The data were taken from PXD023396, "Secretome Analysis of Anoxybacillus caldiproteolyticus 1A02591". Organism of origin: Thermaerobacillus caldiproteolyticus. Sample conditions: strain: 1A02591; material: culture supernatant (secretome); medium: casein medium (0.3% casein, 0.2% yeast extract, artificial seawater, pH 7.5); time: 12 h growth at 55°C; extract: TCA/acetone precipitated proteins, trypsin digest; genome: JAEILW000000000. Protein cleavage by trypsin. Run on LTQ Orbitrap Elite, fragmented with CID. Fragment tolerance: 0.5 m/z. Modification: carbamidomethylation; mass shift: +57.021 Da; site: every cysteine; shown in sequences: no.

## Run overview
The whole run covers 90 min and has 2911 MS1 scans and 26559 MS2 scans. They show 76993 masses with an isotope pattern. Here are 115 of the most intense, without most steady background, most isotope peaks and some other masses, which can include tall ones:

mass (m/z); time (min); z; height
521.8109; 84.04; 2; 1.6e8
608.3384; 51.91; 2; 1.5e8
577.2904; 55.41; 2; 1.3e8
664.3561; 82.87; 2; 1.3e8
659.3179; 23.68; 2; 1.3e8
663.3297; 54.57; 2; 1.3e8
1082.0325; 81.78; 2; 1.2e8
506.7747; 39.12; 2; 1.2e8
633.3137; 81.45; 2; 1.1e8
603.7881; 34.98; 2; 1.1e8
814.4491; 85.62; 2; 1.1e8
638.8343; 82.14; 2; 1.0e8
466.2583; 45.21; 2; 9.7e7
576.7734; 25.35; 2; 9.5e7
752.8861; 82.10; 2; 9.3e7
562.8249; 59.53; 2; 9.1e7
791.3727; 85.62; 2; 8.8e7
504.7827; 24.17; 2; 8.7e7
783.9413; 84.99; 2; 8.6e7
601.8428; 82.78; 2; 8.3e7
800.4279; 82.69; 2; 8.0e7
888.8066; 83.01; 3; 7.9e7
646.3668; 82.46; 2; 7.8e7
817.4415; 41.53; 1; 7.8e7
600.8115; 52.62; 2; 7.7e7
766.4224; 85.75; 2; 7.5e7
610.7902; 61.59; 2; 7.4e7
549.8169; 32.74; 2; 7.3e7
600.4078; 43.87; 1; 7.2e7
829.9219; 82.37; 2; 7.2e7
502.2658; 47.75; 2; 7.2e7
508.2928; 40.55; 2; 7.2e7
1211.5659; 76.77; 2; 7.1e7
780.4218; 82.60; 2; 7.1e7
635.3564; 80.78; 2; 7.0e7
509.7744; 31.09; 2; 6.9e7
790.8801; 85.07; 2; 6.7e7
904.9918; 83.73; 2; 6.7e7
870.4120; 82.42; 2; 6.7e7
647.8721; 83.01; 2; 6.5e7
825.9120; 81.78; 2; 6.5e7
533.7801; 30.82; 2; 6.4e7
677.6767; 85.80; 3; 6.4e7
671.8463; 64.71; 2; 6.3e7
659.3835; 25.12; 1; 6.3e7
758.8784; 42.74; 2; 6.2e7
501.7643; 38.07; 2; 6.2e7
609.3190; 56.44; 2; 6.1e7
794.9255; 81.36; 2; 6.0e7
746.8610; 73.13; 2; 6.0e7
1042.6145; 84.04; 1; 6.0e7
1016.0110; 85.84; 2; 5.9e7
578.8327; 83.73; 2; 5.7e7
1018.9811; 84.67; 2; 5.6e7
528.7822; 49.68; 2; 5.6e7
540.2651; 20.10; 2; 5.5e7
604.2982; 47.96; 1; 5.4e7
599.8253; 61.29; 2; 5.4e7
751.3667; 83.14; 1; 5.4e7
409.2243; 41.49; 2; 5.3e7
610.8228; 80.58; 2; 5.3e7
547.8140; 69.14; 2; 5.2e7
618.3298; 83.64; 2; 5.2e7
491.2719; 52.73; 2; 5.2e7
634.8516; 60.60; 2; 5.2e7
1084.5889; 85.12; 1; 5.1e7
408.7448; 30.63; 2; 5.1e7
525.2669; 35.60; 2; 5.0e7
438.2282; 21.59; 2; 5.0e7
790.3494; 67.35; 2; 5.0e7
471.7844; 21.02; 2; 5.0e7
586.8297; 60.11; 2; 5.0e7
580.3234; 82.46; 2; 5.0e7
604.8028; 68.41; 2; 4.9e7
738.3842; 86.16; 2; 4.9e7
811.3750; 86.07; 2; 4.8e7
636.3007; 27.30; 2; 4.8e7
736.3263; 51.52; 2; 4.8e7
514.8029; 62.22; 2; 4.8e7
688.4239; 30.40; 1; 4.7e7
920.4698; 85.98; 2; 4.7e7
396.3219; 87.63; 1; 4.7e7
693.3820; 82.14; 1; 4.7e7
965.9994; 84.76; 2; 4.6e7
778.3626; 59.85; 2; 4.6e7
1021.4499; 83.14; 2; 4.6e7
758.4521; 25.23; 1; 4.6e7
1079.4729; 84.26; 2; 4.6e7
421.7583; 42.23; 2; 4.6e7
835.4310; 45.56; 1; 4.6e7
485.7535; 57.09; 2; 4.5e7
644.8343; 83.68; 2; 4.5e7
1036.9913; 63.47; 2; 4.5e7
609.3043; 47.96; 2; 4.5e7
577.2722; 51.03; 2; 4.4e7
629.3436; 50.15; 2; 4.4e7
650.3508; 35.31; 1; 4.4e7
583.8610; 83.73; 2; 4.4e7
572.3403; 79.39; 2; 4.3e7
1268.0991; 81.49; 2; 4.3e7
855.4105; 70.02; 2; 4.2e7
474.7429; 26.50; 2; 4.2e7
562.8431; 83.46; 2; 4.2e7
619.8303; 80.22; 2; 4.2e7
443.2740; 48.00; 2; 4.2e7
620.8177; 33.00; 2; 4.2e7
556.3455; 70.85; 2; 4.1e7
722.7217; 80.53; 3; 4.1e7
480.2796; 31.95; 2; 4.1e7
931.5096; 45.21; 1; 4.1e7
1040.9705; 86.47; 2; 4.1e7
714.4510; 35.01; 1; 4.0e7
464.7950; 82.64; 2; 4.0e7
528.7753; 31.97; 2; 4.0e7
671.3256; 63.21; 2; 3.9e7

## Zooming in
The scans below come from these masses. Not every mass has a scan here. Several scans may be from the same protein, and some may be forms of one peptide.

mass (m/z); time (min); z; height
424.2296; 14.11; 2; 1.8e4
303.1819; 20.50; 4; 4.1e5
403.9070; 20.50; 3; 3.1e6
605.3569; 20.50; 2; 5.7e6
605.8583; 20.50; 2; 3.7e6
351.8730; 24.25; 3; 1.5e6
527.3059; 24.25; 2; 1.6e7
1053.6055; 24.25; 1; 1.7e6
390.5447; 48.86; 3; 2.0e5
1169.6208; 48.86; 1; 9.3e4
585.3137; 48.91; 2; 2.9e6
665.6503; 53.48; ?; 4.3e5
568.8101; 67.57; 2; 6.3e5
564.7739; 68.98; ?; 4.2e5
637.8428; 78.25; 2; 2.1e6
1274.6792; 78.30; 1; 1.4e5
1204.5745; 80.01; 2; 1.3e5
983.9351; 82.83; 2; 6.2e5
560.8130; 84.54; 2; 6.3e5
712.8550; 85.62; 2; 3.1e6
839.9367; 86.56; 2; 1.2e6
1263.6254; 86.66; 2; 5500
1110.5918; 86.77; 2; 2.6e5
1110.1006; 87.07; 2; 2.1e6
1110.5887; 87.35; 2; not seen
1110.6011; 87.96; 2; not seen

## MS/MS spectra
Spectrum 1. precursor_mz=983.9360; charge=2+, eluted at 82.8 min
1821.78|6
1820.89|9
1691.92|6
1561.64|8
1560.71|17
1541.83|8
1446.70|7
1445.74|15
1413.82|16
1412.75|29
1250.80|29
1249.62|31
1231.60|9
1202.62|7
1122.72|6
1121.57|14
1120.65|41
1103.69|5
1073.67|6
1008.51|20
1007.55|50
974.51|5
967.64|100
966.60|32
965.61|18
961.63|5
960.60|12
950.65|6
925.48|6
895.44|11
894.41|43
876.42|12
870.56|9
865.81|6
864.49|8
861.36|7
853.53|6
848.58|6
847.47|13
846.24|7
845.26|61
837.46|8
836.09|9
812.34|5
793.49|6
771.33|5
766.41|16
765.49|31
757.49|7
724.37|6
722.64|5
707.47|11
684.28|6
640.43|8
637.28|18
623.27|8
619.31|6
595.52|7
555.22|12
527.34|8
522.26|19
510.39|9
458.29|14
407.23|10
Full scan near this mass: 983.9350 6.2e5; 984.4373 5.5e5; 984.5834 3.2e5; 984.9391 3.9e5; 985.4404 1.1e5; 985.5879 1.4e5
Leading candidate: YDFEYEILEKDDMEK - 99%
Source protein: Probable cytosol aminopeptidase (pepA, A0A7V9Z7X7, Thermaerobacillus caldiproteolyticus)
Marked peaks: 407.23 is y3+, 522.26 is y4+, 527.34 is a4+, 555.22 is b4+, 619.31 is y5-H2O+, 637.28 is y5+, 765.49 is y6+, 766.41 is y6+ isotope, 771.33 is y12++, 836.09 is y13-H2O++, 837.46 is b13-H2O++, 845.26 is y13++, 847.47 is b6+, 848.58 is b6+ isotope, 876.42 is y7-H2O+, 894.41 is y7+, 895.44 is y7+ isotope, 960.60 is b7+, 961.63 is b7+ isotope, 1007.55 is y8+, 1008.51 is y8+ isotope, 1073.67 is b8+, 1103.69 is y9-NH3+, 1120.65 is y9+, 1121.57 is y9+ isotope, 1202.62 is b9+, 1231.60 is y10-H2O+, 1249.62 is y10+, 1250.80 is y10+ isotope, 1412.75 is y11+, 1413.82 is y11+ isotope, 1445.74 is b11+, 1446.70 is b11+ isotope, 1541.83 is y12+, 1560.71 is b12+, 1561.64 is b12+ isotope, 1691.92 is b13+, 1820.89 is b14+, 1821.78 is b14+ isotope

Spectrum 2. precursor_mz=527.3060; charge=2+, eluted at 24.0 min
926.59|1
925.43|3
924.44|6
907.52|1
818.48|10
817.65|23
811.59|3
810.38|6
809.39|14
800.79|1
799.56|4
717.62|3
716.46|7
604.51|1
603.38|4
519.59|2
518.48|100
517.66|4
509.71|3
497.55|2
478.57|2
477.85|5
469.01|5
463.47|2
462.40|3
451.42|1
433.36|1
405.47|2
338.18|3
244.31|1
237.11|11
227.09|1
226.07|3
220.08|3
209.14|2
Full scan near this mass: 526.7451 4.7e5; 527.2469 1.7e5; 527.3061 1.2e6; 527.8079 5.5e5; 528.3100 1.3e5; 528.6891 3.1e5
Leading candidate: VHTLGQTAVK - 99%
Source protein: Probable cytosol aminopeptidase (pepA, A0A7V9Z7X7, Thermaerobacillus caldiproteolyticus)
Marked peaks: 209.14 is a2+, 237.11 is b2+, 338.18 is b3+, 477.85 is y9++, 518.48 is precursor-H2O++, 603.38 is y6+, 604.51 is y6+ isotope, 716.46 is y7+, 717.62 is y7+ isotope, 799.56 is y8-H2O+, 817.65 is y8+, 818.48 is y8+ isotope, 907.52 is b9+

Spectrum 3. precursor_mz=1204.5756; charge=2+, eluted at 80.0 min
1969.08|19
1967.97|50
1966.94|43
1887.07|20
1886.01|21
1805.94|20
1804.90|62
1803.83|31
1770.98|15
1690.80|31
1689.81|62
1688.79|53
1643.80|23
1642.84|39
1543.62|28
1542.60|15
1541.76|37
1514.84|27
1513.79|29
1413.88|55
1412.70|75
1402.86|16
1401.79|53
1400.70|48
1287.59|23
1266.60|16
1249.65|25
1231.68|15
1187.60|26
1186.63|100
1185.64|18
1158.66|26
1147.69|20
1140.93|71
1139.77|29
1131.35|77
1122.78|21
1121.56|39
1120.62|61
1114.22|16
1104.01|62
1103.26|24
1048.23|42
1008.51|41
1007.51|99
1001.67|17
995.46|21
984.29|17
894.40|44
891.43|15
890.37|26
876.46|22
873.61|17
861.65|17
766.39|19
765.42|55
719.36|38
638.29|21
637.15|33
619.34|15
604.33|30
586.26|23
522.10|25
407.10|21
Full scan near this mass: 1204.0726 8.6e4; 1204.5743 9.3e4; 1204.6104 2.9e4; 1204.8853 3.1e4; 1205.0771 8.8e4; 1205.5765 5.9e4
Leading candidate: LAQKYDFEYEILEKDDMEK via the M+1 peak - 99%
Source protein: Probable cytosol aminopeptidase (pepA, A0A7V9Z7X7, Thermaerobacillus caldiproteolyticus)
Marked peaks: 407.10 is y3+, 586.26 is b5-H2O+, 604.33 is b5+, 619.34 is y5-H2O+, 637.15 is y5+, 719.36 is b6+, 765.42 is y6+, 766.39 is y6+ isotope, 876.46 is y7-H2O+, 894.40 is y7+, 984.29 is y15++, 995.46 is b8+, 1007.51 is y8+, 1008.51 is y8+ isotope, 1048.23 is y16++, 1103.26 is y17-H2O++, 1120.62 is y9+, 1121.56 is y9+ isotope, 1131.35 is b18++, 1147.69 is y18++, 1158.66 is b9+, 1231.68 is y10-H2O+, 1249.65 is y10+, 1287.59 is b10+, 1400.70 is b11+, 1412.70 is y11+, 1413.88 is y11+ isotope, 1513.79 is b12+, 1514.84 is b12+ isotope, 1541.76 is y12+, 1542.60 is y12+ isotope, 1642.84 is b13+, 1643.80 is b13+ isotope, 1688.79 is y13+, 1689.81 is y13+ isotope, 1770.98 is b14+, 1803.83 is y14+, 1886.01 is b15+, 1887.07 is b15+ isotope, 1966.94 is y15+, 1967.97 is y15+ isotope

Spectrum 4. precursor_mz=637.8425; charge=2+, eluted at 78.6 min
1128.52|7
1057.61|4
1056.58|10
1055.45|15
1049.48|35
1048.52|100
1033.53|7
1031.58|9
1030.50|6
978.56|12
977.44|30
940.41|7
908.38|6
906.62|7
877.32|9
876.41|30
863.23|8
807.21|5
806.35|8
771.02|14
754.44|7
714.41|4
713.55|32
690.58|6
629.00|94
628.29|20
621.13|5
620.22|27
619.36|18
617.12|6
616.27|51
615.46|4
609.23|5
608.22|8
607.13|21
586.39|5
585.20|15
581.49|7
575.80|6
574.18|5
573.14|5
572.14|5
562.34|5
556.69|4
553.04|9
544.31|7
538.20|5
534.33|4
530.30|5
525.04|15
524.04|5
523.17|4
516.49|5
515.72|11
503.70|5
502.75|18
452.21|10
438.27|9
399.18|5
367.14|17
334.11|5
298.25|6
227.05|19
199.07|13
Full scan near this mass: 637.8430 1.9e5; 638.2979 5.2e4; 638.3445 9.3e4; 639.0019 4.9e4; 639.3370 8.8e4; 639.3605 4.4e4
Leading candidate: LLATYQFAGYK - 99%
Source protein: Probable cytosol aminopeptidase (pepA, A0A7V9Z7X7, Thermaerobacillus caldiproteolyticus)
Marked peaks: 199.07 is a2+, 227.05 is b2+, 298.25 is b3+, 367.14 is y3+, 399.18 is b4+, 438.27 is y4+, 515.72 is y9-H2O++, 525.04 is y9++, 534.33 is a5+, 544.31 is b5-H2O+, 562.34 is b5+, 585.20 is y5+, 586.39 is y5+ isotope, 629.00 is precursor-H2O++, 713.55 is y6+, 714.41 is y6+ isotope, 876.41 is y7+, 877.32 is y7+ isotope, 908.38 is b8+, 977.44 is y8+, 978.56 is y8+ isotope, 1030.50 is y9-H2O+, 1048.52 is y9+, 1049.48 is y9+ isotope, 1128.52 is b10+

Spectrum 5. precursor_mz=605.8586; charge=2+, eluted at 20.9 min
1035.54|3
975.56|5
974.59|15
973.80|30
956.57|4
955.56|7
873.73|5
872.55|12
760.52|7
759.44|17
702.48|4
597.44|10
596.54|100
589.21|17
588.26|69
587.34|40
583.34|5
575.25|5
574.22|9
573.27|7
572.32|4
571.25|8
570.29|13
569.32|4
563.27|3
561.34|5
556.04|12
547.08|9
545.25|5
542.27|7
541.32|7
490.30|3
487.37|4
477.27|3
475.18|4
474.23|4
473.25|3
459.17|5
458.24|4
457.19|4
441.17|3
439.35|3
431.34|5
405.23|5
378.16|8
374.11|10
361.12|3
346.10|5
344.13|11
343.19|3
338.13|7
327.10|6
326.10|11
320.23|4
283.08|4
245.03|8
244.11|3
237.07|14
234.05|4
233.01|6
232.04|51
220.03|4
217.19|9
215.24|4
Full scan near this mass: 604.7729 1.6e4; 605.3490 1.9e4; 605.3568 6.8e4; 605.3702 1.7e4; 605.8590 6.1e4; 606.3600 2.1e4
Leading candidate: VHTLGQTAVKR via the M+1 peak - 99%
Source protein: Probable cytosol aminopeptidase (pepA, A0A7V9Z7X7, Thermaerobacillus caldiproteolyticus)
Marked peaks: 237.07 is b2+, 320.23 is b3-H2O+, 338.13 is b3+, 473.25 is y4+, 490.30 is b5-H2O+, 547.08 is y10-H2O++, 556.04 is y10++, 574.22 is y5+, 575.25 is y5+ isotope, 596.54 is precursor-H2O++, 702.48 is y6+, 759.44 is y7+, 760.52 is y7+ isotope, 872.55 is y8+, 873.73 is y8+ isotope, 955.56 is y9-H2O+, 973.80 is y9+, 1035.54 is b10+

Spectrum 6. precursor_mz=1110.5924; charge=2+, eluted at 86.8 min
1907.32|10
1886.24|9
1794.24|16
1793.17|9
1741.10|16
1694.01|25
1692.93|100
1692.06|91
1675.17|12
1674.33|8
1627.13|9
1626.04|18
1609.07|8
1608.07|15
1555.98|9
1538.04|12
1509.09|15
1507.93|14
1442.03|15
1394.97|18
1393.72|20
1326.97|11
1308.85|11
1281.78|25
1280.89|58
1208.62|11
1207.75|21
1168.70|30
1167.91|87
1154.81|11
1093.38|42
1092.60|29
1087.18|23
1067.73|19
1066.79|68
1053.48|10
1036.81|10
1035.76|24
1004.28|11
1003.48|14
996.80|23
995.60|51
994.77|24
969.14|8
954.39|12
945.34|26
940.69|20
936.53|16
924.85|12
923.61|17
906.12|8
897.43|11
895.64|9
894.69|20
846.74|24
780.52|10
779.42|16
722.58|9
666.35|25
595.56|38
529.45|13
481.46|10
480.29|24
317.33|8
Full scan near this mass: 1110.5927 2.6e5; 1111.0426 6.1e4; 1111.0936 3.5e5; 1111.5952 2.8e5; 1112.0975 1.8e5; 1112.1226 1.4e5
Leading candidate: TLVNTPSNLLTATDLAN[Deamidated]YAVK - 98%
Source protein: Probable cytosol aminopeptidase (pepA, A0A7V9Z7X7, Thermaerobacillus caldiproteolyticus)
Marked peaks: 317.33 is y3+, 480.29 is y4+, 481.46 is y4+ isotope, 529.45 is b5+, 595.56 is y5+, 666.35 is y6+, 779.42 is y7+, 780.52 is y7+ isotope, 846.74 is y16++, 894.69 is y8+, 895.64 is y8+ isotope, 897.43 is y17++, 923.61 is b9-NH3+, 940.69 is b9+, 945.34 is y18-H2O++, 954.39 is y18++, 995.60 is y9+, 996.80 is y9+ isotope, 1035.76 is b10-H2O+, 1036.81 is b10-H2O+ isotope, 1066.79 is y10+, 1067.73 is y10+ isotope, 1154.81 is b11+, 1167.91 is y11+, 1207.75 is b12-H2O+, 1208.62 is b12-H2O+ isotope, 1280.89 is y12+, 1281.78 is y12+ isotope, 1308.85 is b13-H2O+, 1326.97 is b13+, 1393.72 is y13+, 1442.03 is b14+, 1507.93 is y14+, 1509.09 is y14+ isotope, 1538.04 is b15-NH3+, 1608.07 is b16-H2O+, 1626.04 is b16+, 1627.13 is b16+ isotope, 1692.06 is y16+, 1692.93 is y16+ isotope, 1741.10 is b17+, 1793.17 is y17+, 1886.24 is b18-H2O+, 1907.32 is y18+

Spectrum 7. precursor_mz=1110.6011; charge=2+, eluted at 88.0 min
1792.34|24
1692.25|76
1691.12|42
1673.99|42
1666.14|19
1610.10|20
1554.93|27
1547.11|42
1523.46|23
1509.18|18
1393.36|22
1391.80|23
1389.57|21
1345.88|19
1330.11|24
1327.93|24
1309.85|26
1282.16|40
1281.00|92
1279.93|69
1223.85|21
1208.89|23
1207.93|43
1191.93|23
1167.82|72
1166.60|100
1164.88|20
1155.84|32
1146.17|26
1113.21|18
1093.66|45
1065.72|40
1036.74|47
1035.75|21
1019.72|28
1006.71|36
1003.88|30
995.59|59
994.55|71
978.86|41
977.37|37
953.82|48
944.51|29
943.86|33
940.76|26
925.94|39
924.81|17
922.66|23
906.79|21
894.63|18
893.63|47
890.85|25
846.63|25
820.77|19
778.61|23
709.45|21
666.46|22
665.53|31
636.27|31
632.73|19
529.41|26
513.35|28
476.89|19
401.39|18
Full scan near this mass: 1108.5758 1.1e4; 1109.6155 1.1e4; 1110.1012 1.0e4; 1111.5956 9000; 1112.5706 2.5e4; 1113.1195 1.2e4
Leading candidate: TLVNTPSNLLTATDLANYAVK via the M+1 peak - 99%
Source protein: Probable cytosol aminopeptidase (pepA, A0A7V9Z7X7, Thermaerobacillus caldiproteolyticus)
Marked peaks: 529.41 is b5+, 665.53 is y6+, 778.61 is y7+, 893.63 is y8+, 894.63 is y8+ isotope, 922.66 is b9-H2O+, 940.76 is b9+, 953.82 is y18++, 994.55 is y9+, 1035.75 is b10-H2O+, 1065.72 is y10+, 1166.60 is y11+, 1279.93 is y12+, 1309.85 is b13-NH3+, 1554.93 is b15+, 1691.12 is y16+, 1792.34 is y17+

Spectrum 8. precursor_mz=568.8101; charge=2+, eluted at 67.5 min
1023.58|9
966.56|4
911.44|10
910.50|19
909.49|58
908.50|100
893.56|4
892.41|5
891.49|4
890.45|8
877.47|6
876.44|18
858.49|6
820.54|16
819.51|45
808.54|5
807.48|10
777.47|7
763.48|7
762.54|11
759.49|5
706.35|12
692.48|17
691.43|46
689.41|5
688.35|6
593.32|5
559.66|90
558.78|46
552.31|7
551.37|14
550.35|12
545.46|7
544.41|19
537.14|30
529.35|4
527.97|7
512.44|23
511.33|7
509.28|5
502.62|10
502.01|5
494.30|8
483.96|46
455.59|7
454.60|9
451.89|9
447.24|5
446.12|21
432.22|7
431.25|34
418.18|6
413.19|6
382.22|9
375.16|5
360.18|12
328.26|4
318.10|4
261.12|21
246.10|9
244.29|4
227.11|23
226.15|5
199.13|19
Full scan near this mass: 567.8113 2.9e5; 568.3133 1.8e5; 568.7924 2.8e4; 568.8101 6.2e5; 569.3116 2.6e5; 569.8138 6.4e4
Leading candidate: LGM[Oxidation]GAFLAVNK - 99%
Source protein: Probable cytosol aminopeptidase (pepA, A0A7V9Z7X7, Thermaerobacillus caldiproteolyticus)
Marked peaks: 261.12 is y2+, 318.10 is b3+, 360.18 is y3+, 375.16 is b4+, 382.22 is y7++, 413.19 is y4-H2O+, 418.18 is a5+, 431.25 is y4+, 432.22 is y4+ isotope, 446.12 is b5+, 447.24 is b5+ isotope, 483.96 is y9++, 512.44 is y10++, 544.41 is y5+, 545.46 is y5+ isotope, 559.66 is precursor-H2O++, 593.32 is b6+, 688.35 is b7-H2O+, 691.43 is y6+, 692.48 is y6+ isotope, 706.35 is b7+, 759.49 is b8-H2O+, 762.54 is y7+, 763.48 is y7+ isotope, 777.47 is b8+, 819.51 is y8+, 820.54 is y8+ isotope, 858.49 is b9-H2O+, 876.44 is b9+, 877.47 is b9+ isotope, 966.56 is y9+, 1023.58 is y10+

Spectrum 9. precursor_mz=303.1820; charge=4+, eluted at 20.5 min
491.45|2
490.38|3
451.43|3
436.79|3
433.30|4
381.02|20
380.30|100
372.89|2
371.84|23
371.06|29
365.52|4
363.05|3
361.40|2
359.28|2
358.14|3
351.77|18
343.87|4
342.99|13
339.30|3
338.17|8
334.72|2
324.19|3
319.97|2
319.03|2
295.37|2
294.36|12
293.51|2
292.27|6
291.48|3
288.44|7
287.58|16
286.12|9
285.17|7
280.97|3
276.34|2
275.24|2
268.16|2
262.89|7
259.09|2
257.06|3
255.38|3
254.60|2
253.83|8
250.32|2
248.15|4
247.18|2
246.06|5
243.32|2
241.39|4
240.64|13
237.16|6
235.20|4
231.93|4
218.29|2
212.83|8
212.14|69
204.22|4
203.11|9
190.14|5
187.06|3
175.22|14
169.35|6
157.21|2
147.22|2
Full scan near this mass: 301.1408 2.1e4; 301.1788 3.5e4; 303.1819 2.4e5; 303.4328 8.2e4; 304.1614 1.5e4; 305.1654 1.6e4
Leading candidate: VHTLGQTAVKR - 98%
Source protein: Probable cytosol aminopeptidase (pepA, A0A7V9Z7X7, Thermaerobacillus caldiproteolyticus)
Marked peaks: 175.22 is y1+, 287.58 is y5++, 338.17 is b3+, 351.77 is y6++, 380.30 is y7++

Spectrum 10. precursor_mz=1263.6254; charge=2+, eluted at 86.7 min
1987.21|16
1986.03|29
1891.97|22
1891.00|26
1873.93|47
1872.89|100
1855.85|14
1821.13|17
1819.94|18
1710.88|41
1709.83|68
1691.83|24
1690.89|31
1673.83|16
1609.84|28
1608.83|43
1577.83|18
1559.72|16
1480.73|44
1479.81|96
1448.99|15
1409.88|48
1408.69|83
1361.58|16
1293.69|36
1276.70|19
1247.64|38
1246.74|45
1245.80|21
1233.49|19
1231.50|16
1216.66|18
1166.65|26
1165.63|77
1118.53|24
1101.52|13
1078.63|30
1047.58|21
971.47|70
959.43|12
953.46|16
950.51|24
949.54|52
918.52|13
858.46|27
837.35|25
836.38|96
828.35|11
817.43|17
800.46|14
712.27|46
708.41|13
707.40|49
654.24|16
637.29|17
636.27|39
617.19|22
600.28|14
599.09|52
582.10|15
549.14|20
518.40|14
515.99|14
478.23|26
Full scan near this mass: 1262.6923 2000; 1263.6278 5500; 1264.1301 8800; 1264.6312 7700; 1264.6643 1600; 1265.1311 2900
Leading candidate: LENIAIYTEADQSEIEASAFVGR - 99%
Source protein: Probable cytosol aminopeptidase (pepA, A0A7V9Z7X7, Thermaerobacillus caldiproteolyticus)
Marked peaks: 478.23 is y4+, 636.27 is y6+, 637.29 is y6+ isotope, 707.40 is y7+, 708.41 is y7+ isotope, 800.46 is b7-NH3+, 817.43 is b7+, 836.38 is y8+, 837.35 is y8+ isotope, 918.52 is b8+, 949.54 is y9+, 950.51 is y9+ isotope, 1047.58 is b9+, 1078.63 is y10+, 1101.52 is b10-NH3+, 1118.53 is b10+, 1165.63 is y11+, 1166.65 is y11+ isotope, 1216.66 is b11-NH3+, 1233.49 is b11+, 1276.70 is y12-NH3+, 1293.69 is y12+, 1361.58 is b12+, 1408.69 is y13+, 1409.88 is y13+ isotope, 1479.81 is y14+, 1480.73 is y14+ isotope, 1559.72 is b14-H2O+, 1577.83 is b14+, 1608.83 is y15+, 1609.84 is y15+ isotope, 1673.83 is b15-NH3+, 1690.89 is b15+, 1709.83 is y16+, 1710.88 is y16+ isotope, 1819.94 is b16+, 1821.13 is b16+ isotope, 1855.85 is y17-NH3+, 1872.89 is y17+, 1873.93 is y17+ isotope, 1891.00 is b17+, 1891.97 is b17+ isotope, 1986.03 is y18+, 1987.21 is y18+ isotope

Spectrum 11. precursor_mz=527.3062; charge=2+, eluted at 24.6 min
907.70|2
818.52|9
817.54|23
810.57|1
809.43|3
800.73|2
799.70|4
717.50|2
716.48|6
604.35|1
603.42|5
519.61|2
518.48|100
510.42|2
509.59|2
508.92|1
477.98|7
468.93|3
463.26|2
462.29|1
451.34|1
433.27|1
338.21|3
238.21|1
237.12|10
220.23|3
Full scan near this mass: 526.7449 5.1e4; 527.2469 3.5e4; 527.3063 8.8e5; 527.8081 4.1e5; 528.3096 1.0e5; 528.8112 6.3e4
The same precursor as scan 2. The peaks in common include that scan's b2+, b3+, y6+, y7+, y8+ and y9++.
Leading candidate: VHTLGQTAVK - 99%
Source protein: Probable cytosol aminopeptidase (pepA, A0A7V9Z7X7, Thermaerobacillus caldiproteolyticus)
Marked peaks: 220.23 is b2-NH3+, 237.12 is b2+, 338.21 is b3+, 433.27 is b4-H2O+, 451.34 is b4+, 468.93 is y9-H2O++, 477.98 is y9++, 518.48 is precursor-H2O++, 603.42 is y6+, 604.35 is y6+ isotope, 716.48 is y7+, 717.50 is y7+ isotope, 817.54 is y8+, 818.52 is y8+ isotope

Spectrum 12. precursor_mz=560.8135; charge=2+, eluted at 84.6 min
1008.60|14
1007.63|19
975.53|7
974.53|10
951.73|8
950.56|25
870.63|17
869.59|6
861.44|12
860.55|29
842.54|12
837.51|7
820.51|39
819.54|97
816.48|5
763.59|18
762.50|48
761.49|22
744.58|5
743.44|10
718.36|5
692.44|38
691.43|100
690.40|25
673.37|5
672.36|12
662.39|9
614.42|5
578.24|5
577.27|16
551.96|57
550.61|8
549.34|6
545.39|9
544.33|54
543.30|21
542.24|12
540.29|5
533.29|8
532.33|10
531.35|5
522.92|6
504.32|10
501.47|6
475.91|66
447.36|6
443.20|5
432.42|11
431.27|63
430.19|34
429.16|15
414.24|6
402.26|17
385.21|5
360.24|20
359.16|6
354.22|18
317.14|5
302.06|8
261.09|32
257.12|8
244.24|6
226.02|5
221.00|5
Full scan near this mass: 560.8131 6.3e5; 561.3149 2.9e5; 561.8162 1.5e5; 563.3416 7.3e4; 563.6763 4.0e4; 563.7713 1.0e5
Against scan 8, this peptide measures about 15.99 Da lighter. Shared peaks include scan 8's y2+, y3+, y4+, y5+, y6+, y7+ and y8+. Shifted by that mass: that scan's b3+ to 302.06, b4+ to 359.16, b5+ to 430.19, b6+ to 577.27, b7+ to 690.40.
Leading candidate: LGMGAFLAVNK - 99%
Source protein: Probable cytosol aminopeptidase (pepA, A0A7V9Z7X7, Thermaerobacillus caldiproteolyticus)
Marked peaks: 244.24 is y2-NH3+, 261.09 is y2+, 302.06 is b3+, 359.16 is b4+, 360.24 is y3+, 402.26 is a5+, 414.24 is y4-NH3+, 430.19 is b5+, 431.27 is y4+, 432.42 is y4+ isotope, 475.91 is y9++, 504.32 is y10++, 544.33 is y5+, 545.39 is y5+ isotope, 549.34 is a6+, 551.96 is precursor-H2O++, 577.27 is b6+, 578.24 is b6+ isotope, 662.39 is a7+, 672.36 is b7-H2O+, 673.37 is b7-H2O+ isotope, 690.40 is b7+, 691.43 is y6+, 692.44 is y6+ isotope, 743.44 is b8-H2O+, 744.58 is b8-H2O+ isotope, 761.49 is b8+, 762.50 is y7+, 763.59 is y7+ isotope, 819.54 is y8+, 820.51 is y8+ isotope, 842.54 is b9-H2O+, 860.55 is b9+, 861.44 is b9+ isotope, 950.56 is y9+, 951.73 is y9+ isotope, 974.53 is b10+, 975.53 is b10+ isotope, 1007.63 is y10+, 1008.60 is y10+ isotope

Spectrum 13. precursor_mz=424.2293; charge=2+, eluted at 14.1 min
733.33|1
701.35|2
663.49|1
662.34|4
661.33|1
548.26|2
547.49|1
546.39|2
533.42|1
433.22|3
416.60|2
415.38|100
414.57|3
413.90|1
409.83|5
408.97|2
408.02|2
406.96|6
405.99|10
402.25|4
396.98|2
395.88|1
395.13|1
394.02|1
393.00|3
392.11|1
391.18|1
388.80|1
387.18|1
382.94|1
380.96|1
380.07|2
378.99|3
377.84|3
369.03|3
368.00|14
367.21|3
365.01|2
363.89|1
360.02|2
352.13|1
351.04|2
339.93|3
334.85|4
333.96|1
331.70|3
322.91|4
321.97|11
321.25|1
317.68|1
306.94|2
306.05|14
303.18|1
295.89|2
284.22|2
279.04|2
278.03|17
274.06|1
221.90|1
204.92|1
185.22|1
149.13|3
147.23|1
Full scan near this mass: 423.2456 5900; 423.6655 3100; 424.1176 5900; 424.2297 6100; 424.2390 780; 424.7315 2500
Leading candidate: EGDISAKK - 35%
Source protein: Probable cytosol aminopeptidase (pepA, A0A7V9Z7X7, Thermaerobacillus caldiproteolyticus), if the peptide is right
Marked peaks: 415.38 is precursor-H2O++, 433.22 is y4+, 546.39 is y5+

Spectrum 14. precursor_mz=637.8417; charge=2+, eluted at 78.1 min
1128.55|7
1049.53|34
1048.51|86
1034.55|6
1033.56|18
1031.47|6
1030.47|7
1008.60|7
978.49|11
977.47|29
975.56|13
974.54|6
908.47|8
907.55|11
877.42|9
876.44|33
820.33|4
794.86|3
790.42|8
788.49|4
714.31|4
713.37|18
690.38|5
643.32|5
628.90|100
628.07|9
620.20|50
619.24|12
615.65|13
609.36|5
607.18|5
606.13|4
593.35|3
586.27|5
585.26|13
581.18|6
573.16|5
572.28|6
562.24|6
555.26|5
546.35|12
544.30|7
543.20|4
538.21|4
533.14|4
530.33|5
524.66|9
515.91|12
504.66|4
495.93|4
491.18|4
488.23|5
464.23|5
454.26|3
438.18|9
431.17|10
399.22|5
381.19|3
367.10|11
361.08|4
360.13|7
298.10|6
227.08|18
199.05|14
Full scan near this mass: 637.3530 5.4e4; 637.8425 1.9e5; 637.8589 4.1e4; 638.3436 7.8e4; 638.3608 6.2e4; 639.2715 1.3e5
Same precursor as scan 4. The peaks in common include that scan's y3+, y4+, y5+, y6+, y7+, y8+, y9+ and y9++.
Leading candidate: LLATYQFAGYK - 99%
Source protein: Probable cytosol aminopeptidase (pepA, A0A7V9Z7X7, Thermaerobacillus caldiproteolyticus)
Marked peaks: 199.05 is a2+, 227.08 is b2+, 298.10 is b3+, 367.10 is y3+, 381.19 is b4-H2O+, 399.22 is b4+, 438.18 is y4+, 515.91 is y9-H2O++, 524.66 is y9++, 544.30 is b5-H2O+, 562.24 is b5+, 585.26 is y5+, 586.27 is y5+ isotope, 628.90 is precursor-H2O++, 690.38 is b6+, 713.37 is y6+, 714.31 is y6+ isotope, 820.33 is b7-NH3+, 876.44 is y7+, 877.42 is y7+ isotope, 908.47 is b8+, 977.47 is y8+, 978.49 is y8+ isotope, 1030.47 is y9-H2O+, 1048.51 is y9+, 1049.53 is y9+ isotope, 1128.55 is b10+

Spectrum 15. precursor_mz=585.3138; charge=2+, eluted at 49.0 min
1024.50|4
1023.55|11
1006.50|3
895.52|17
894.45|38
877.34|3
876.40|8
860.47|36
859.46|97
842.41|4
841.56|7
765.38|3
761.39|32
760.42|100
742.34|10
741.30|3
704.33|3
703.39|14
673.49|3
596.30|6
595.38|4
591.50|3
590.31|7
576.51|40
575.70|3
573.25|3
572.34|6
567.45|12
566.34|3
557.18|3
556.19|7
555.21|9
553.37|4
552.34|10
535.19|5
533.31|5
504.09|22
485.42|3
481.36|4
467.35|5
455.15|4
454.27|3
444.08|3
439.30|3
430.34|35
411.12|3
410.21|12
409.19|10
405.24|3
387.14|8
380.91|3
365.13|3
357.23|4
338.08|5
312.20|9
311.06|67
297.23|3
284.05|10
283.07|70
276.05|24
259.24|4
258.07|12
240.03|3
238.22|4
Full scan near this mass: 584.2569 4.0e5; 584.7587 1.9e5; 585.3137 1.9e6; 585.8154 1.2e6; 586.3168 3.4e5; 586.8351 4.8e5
Leading candidate: YFVGLGKEEK - 99%
Source protein: Probable cytosol aminopeptidase (pepA, A0A7V9Z7X7, Thermaerobacillus caldiproteolyticus)
Marked peaks: 258.07 is y2-H2O+, 276.05 is y2+, 283.07 is a2+, 311.06 is b2+, 387.14 is y3-H2O+, 405.24 is y3+, 410.21 is b3+, 411.12 is b3+ isotope, 430.34 is y8++, 439.30 is a4+, 467.35 is b4+, 504.09 is y9++, 533.31 is y4+, 552.34 is a5+, 572.34 is y5-H2O+, 576.51 is precursor-H2O++, 590.31 is y5+, 591.50 is y5+ isotope, 703.39 is y6+, 704.33 is y6+ isotope, 742.34 is y7-H2O+, 760.42 is y7+, 761.39 is y7+ isotope, 765.38 is b7+, 841.56 is y8-H2O+, 859.46 is y8+, 860.47 is y8+ isotope, 876.40 is b8-H2O+, 894.45 is b8+, 895.52 is b8+ isotope, 1023.55 is b9+, 1024.50 is b9+ isotope

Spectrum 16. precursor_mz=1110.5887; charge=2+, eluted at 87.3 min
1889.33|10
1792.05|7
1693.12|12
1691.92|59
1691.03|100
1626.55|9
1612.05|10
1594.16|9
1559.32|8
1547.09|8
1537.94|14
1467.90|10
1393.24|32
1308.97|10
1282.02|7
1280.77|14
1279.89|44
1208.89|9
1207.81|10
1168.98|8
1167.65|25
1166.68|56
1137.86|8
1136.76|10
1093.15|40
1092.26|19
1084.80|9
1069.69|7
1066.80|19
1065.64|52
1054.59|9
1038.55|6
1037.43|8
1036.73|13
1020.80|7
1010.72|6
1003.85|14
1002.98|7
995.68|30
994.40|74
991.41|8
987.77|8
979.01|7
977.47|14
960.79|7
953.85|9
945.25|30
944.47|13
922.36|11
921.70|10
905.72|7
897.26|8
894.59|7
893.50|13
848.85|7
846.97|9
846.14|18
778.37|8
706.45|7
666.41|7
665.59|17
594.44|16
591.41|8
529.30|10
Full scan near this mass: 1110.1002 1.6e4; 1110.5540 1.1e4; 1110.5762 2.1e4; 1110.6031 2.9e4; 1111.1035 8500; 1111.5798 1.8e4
Same precursor as scan 6. A modification may sit on another residue here, which would move the fragments between the two sites. The peaks in common include scan 6's b5+, y16+ and y17++.
Leading candidate: TLVNTPSN[Deamidated]LLTATDLANYAVK - 75%; or TLVN[Deamidated]TPSNLLTATDLANYAVK - 15%
The site of the modification is ambiguous.
Source protein: Probable cytosol aminopeptidase (pepA, A0A7V9Z7X7, Thermaerobacillus caldiproteolyticus)
Marked peaks, taking the likeliest candidate: 529.30 is b5+, 594.44 is y5+, 665.59 is y6+, 666.41 is y6+ isotope, 778.37 is y7+, 893.50 is y8+, 894.59 is y8+ isotope, 897.26 is y17++, 945.25 is y18-H2O++, 977.47 is y9-NH3+, 994.40 is y9+, 1003.85 is y19++, 1036.73 is b10-H2O+, 1054.59 is b10+, 1065.64 is y10+, 1066.80 is y10+ isotope, 1166.68 is y11+, 1167.65 is y11+ isotope, 1279.89 is y12+, 1280.77 is y12+ isotope, 1537.94 is b15-H2O+, 1691.92 is y16+, 1693.12 is y16+ isotope

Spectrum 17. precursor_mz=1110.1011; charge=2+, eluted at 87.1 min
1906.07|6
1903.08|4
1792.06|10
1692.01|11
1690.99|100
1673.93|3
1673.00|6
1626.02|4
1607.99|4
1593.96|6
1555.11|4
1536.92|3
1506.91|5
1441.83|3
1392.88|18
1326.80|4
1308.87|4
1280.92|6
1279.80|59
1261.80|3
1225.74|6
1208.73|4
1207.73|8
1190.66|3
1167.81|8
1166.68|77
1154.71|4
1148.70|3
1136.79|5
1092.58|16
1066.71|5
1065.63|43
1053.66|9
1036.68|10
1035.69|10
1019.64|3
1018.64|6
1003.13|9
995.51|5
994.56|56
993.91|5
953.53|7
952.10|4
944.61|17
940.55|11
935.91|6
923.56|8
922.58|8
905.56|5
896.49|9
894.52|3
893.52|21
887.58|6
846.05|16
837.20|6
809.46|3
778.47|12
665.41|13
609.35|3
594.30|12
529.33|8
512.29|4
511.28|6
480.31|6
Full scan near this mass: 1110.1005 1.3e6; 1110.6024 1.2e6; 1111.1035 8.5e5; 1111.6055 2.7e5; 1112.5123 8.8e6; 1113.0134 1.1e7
Relative to scan 6, this peptide measures about 0.98 Da lighter. Recurring here: scan 6's b5+, b9+, b11+, b13+, b14+, b16+ and y4+.
Leading candidate: TLVNTPSNLLTATDLANYAVK - 99%
Source protein: Probable cytosol aminopeptidase (pepA, A0A7V9Z7X7, Thermaerobacillus caldiproteolyticus)
Marked peaks: 480.31 is y4+, 511.28 is b5-H2O+, 529.33 is b5+, 594.30 is y5+, 609.35 is b6-NH3+, 665.41 is y6+, 778.47 is y7+, 809.46 is b8-H2O+, 846.05 is y16++, 887.58 is y17-H2O++, 893.52 is y8+, 894.52 is y8+ isotope, 896.49 is y17++, 922.58 is b9-H2O+, 923.56 is b9-NH3+, 940.55 is b9+, 944.61 is y18-H2O++, 953.53 is y18++, 994.56 is y9+, 995.51 is y9+ isotope, 1003.13 is y19++, 1035.69 is b10-H2O+, 1036.68 is b10-NH3+, 1053.66 is b10+, 1065.63 is y10+, 1066.71 is y10+ isotope, 1136.79 is b11-H2O+, 1148.70 is y11-H2O+, 1154.71 is b11+, 1166.68 is y11+, 1167.81 is y11+ isotope, 1207.73 is b12-H2O+, 1225.74 is b12+, 1261.80 is y12-H2O+, 1279.80 is y12+, 1280.92 is y12+ isotope, 1308.87 is b13-H2O+, 1326.80 is b13+, 1392.88 is y13+, 1441.83 is b14+, 1506.91 is y14+, 1536.92 is b15-H2O+, 1593.96 is y15+, 1607.99 is b16-H2O+, 1626.02 is b16+, 1673.00 is y16-H2O+, 1690.99 is y16+, 1692.01 is y16+ isotope, 1792.06 is y17+, 1903.08 is b18+, 1906.07 is y18+

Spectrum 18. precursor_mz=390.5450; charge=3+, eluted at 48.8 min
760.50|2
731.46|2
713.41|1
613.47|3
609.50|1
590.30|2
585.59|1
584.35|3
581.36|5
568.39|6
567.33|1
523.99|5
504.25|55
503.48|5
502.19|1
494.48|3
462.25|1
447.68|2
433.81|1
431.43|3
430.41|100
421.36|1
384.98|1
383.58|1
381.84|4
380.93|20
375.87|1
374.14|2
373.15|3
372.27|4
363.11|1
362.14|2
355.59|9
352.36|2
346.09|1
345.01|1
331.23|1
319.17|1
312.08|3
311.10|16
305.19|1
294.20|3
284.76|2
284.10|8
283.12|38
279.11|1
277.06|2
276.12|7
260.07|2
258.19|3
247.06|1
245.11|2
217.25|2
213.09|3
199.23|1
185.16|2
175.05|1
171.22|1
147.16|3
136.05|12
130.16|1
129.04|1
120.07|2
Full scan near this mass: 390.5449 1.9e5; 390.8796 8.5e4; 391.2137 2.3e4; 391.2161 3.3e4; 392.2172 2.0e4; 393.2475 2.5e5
Same neutral mass as scan 15, in a different charge state and at about the same time. Recurring here: scan 15's b2+, y2+, y8++ and y9++.
Leading candidate: YFVGLGKEEK - 99%
Source protein: Probable cytosol aminopeptidase (pepA, A0A7V9Z7X7, Thermaerobacillus caldiproteolyticus)
Marked peaks: 136.05 is imm Y, 147.16 is y1+, 276.12 is y2+, 283.12 is a2+, 311.10 is b2+, 380.93 is y7++, 430.41 is y8++, 504.25 is y9++

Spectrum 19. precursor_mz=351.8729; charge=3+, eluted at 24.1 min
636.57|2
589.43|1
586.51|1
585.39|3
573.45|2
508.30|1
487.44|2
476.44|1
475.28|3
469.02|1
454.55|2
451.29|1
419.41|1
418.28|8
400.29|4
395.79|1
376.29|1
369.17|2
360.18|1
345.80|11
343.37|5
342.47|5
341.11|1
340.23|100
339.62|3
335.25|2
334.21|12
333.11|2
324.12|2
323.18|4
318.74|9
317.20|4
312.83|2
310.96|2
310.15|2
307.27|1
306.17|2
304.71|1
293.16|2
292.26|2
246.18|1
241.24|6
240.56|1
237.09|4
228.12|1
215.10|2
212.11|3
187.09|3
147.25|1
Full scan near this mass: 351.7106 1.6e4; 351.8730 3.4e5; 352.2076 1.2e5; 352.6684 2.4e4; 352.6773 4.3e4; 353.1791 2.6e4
Leading candidate: VHTLGQTAVK - 99%
Source protein: Probable cytosol aminopeptidase (pepA, A0A7V9Z7X7, Thermaerobacillus caldiproteolyticus)
Marked peaks: 237.09 is b2+, 317.20 is y3+, 318.74 is b6++, 345.80 is precursor-H2O+++, 369.17 is b7++, 418.28 is y4+, 419.41 is y4+ isotope

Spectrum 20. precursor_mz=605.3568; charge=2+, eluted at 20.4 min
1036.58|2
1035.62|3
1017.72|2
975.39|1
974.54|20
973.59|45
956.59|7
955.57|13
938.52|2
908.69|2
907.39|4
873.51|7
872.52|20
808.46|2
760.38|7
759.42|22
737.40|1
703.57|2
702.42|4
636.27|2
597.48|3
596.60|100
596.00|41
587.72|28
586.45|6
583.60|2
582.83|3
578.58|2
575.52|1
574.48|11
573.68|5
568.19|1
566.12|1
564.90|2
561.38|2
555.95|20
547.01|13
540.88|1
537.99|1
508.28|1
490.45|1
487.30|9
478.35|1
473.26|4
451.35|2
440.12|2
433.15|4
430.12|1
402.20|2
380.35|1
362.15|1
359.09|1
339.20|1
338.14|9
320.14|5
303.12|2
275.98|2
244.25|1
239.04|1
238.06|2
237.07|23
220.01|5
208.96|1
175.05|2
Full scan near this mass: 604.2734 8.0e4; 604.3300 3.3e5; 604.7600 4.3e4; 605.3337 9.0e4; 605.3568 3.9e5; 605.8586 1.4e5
Relative to scan 11, the neutral mass is about 156.10 Da heavier. Recurring here: that scan's b2+ and b3+. Moved by the same mass, divided by the ion's charge: that scan's y6+ to 759.42 (y7+ here), y7+ to 872.52 (y8+ here), y8+ to 973.59 (y9+ here), y9++ to 555.95 (y10++ here).
Leading candidate: VHTLGQTAVKR - 99%
Source protein: Probable cytosol aminopeptidase (pepA, A0A7V9Z7X7, Thermaerobacillus caldiproteolyticus)
Marked peaks: 237.07 is b2+, 320.14 is b3-H2O+, 338.14 is b3+, 402.20 is y3+, 433.15 is b4-H2O+, 473.26 is y4+, 487.30 is y9++, 508.28 is b5+, 547.01 is y10-H2O++, 555.95 is y10++, 574.48 is y5+, 575.52 is y5+ isotope, 596.60 is precursor-H2O++, 636.27 is b6+, 702.42 is y6+, 703.57 is y6+ isotope, 737.40 is b7+, 759.42 is y7+, 760.38 is y7+ isotope, 808.46 is b8+, 872.52 is y8+, 873.51 is y8+ isotope, 907.39 is b9+, 955.57 is y9-H2O+, 973.59 is y9+, 974.54 is y9+ isotope, 1035.62 is b10+, 1036.58 is b10+ isotope

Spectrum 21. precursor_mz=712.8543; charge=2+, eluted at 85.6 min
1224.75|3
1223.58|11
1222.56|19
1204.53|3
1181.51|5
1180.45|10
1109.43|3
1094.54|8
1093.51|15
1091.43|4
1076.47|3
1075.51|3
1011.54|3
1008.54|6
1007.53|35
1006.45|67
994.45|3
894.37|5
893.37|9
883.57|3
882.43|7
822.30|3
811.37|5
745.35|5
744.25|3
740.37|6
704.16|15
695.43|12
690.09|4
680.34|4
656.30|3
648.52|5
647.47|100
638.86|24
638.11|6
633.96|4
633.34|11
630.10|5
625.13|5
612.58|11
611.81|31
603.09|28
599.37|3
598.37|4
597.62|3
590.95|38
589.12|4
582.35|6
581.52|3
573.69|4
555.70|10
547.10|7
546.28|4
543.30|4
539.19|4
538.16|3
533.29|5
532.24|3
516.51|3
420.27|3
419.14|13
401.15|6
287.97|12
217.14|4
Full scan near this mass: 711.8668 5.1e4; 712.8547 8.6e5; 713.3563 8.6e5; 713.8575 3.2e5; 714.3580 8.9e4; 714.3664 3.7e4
Leading candidate: IDANEAAHALSEAL - 99%
Source protein: Probable cytosol aminopeptidase (pepA, A0A7V9Z7X7, Thermaerobacillus caldiproteolyticus)
Marked peaks: 401.15 is y4-H2O+, 419.14 is y4+, 420.27 is y4+ isotope, 532.24 is y5+, 543.30 is b5+, 611.81 is b12++, 647.47 is b13++ or y13-H2O++, 656.30 is y13++, 740.37 is y7+, 811.37 is y8+, 822.30 is b8+, 882.43 is y9+, 883.57 is y9+ isotope, 893.37 is b9+, 894.37 is b9+ isotope, 1006.45 is b10+, 1007.53 is b10+ isotope, 1011.54 is y10+, 1075.51 is b11-H2O+, 1093.51 is b11+, 1094.54 is b11+ isotope, 1204.53 is b12-H2O+, 1222.56 is b12+, 1223.58 is b12+ isotope

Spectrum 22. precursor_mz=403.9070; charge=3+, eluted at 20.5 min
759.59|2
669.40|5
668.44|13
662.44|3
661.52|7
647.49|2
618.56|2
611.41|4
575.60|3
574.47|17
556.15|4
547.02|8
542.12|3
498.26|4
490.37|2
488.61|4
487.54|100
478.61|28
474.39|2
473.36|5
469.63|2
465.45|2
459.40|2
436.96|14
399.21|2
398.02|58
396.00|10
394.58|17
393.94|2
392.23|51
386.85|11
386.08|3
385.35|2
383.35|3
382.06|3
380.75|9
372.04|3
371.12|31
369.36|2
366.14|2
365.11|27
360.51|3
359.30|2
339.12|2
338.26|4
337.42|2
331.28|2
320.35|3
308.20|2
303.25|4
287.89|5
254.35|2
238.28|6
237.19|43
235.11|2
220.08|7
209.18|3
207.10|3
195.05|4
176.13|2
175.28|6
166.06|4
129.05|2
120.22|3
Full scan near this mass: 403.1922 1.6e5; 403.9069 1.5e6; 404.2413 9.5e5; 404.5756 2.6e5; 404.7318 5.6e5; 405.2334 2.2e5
The same neutral mass as scan 20, at another charge and at about the same time. Shared peaks include that scan's b2+, b3+, y4+, y5+, y7+ and y9++.
Leading candidate: VHTLGQTAVKR - 99%
Source protein: Probable cytosol aminopeptidase (pepA, A0A7V9Z7X7, Thermaerobacillus caldiproteolyticus)
Marked peaks: 175.28 is y1+, 209.18 is a2+, 237.19 is b2+, 287.89 is y5++, 303.25 is y2+, 338.26 is b3+, 365.11 is y10-H2O+++, 369.36 is b7++, 371.12 is y10+++, 396.00 is b8-H2O++, 398.02 is precursor-H2O+++, 436.96 is y8++, 473.36 is y4+, 474.39 is y4+ isotope, 478.61 is y9-H2O++, 487.54 is y9++, 574.47 is y5+, 575.60 is y5+ isotope, 759.59 is y7+

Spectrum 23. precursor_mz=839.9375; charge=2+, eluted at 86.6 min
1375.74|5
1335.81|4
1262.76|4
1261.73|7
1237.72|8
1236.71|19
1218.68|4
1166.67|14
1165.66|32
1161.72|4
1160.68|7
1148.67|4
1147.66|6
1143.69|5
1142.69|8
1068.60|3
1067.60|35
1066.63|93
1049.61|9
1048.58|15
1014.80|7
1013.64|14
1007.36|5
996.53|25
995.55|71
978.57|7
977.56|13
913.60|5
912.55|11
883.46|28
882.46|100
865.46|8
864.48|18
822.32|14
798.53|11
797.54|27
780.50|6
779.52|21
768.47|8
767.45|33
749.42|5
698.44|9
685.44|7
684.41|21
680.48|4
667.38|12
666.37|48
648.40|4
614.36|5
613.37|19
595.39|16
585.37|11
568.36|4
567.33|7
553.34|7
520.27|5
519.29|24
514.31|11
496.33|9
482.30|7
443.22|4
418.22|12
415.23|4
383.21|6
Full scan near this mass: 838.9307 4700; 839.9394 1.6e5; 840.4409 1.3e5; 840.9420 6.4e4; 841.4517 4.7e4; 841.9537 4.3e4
Leading candidate: LTEVAVALDTFTNER - 99%
Source protein: Probable cytosol aminopeptidase (pepA, A0A7V9Z7X7, Thermaerobacillus caldiproteolyticus)
Marked peaks: 415.23 is a4+, 418.22 is y3+, 443.22 is b4+, 496.33 is b5-H2O+, 514.31 is b5+, 519.29 is y4+, 520.27 is y4+ isotope, 585.37 is a6+, 595.39 is b6-H2O+, 613.37 is b6+, 614.36 is b6+ isotope, 648.40 is y5-H2O+, 666.37 is y5+, 667.38 is y5+ isotope, 684.41 is b7+, 685.44 is b7+ isotope, 749.42 is y6-H2O+, 767.45 is y6+, 768.47 is y6+ isotope, 779.52 is b8-H2O+, 780.50 is b8-H2O+ isotope, 797.54 is b8+, 798.53 is b8+ isotope, 864.48 is y7-H2O+, 882.46 is y7+, 883.46 is y7+ isotope, 912.55 is b9+, 913.60 is b9+ isotope, 977.56 is y8-H2O+, 995.55 is y8+, 996.53 is y8+ isotope, 1013.64 is b10+, 1014.80 is b10+ isotope, 1048.58 is y9-H2O+, 1049.61 is y9-H2O+ isotope, 1066.63 is y9+, 1067.60 is y9+ isotope, 1142.69 is b11-H2O+, 1147.66 is y10-H2O+, 1160.68 is b11+, 1161.72 is b11+ isotope, 1165.66 is y10+, 1166.67 is y10+ isotope, 1218.68 is y11-H2O+, 1236.71 is y11+, 1237.72 is y11+ isotope, 1261.73 is b12+, 1262.76 is b12+ isotope, 1335.81 is y12+, 1375.74 is b13+

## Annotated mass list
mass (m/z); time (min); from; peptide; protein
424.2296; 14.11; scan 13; EGDISAKK (only a guess); pepA, if the peptide is right
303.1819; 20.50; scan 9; VHTLGQTAVKR; pepA
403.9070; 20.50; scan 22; VHTLGQTAVKR; pepA
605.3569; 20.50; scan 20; VHTLGQTAVKR; pepA
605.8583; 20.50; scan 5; VHTLGQTAVKR via the M+1 peak; pepA
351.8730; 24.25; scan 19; VHTLGQTAVK; pepA
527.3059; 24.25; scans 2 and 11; VHTLGQTAVK; pepA
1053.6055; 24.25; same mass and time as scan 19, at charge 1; VHTLGQTAVK; pepA
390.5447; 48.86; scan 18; YFVGLGKEEK; pepA
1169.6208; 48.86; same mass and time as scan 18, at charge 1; YFVGLGKEEK; pepA
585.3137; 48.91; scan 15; YFVGLGKEEK; pepA
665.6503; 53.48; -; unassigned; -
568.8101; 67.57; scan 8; LGM[Oxidation]GAFLAVNK; pepA
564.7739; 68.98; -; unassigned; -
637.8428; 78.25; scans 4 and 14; LLATYQFAGYK; pepA
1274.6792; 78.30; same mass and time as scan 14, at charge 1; LLATYQFAGYK; pepA
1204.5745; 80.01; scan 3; LAQKYDFEYEILEKDDMEK via the M+1 peak; pepA
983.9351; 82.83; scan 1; YDFEYEILEKDDMEK; pepA
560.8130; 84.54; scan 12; LGMGAFLAVNK; pepA
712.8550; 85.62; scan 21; IDANEAAHALSEAL; pepA
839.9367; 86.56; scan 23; LTEVAVALDTFTNER; pepA
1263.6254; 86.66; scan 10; LENIAIYTEADQSEIEASAFVGR; pepA
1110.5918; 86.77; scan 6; TLVNTPSNLLTATDLAN[Deamidated]YAVK; pepA
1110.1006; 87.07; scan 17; TLVNTPSNLLTATDLANYAVK; pepA
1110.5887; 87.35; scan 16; TLVNTPSN[Deamidated]LLTATDLANYAVK (site uncertain); pepA
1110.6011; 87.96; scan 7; TLVNTPSNLLTATDLANYAVK via the M+1 peak; pepA

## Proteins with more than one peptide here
- Scans 1, 2, 3, 4, 5, 6, 7, 8, 9, 10, 11, 12, 14, 15, 16, 17, 18, 19, 20, 21, 22 and 23: 11 peptides of Probable cytosol aminopeptidase (pepA, A0A7V9Z7X7, Thermaerobacillus caldiproteolyticus). These scans cover residues 62-72, 74-83, 105-144, 154-176 and 187-237 of its 497 residues. Scan 13 may belong here too.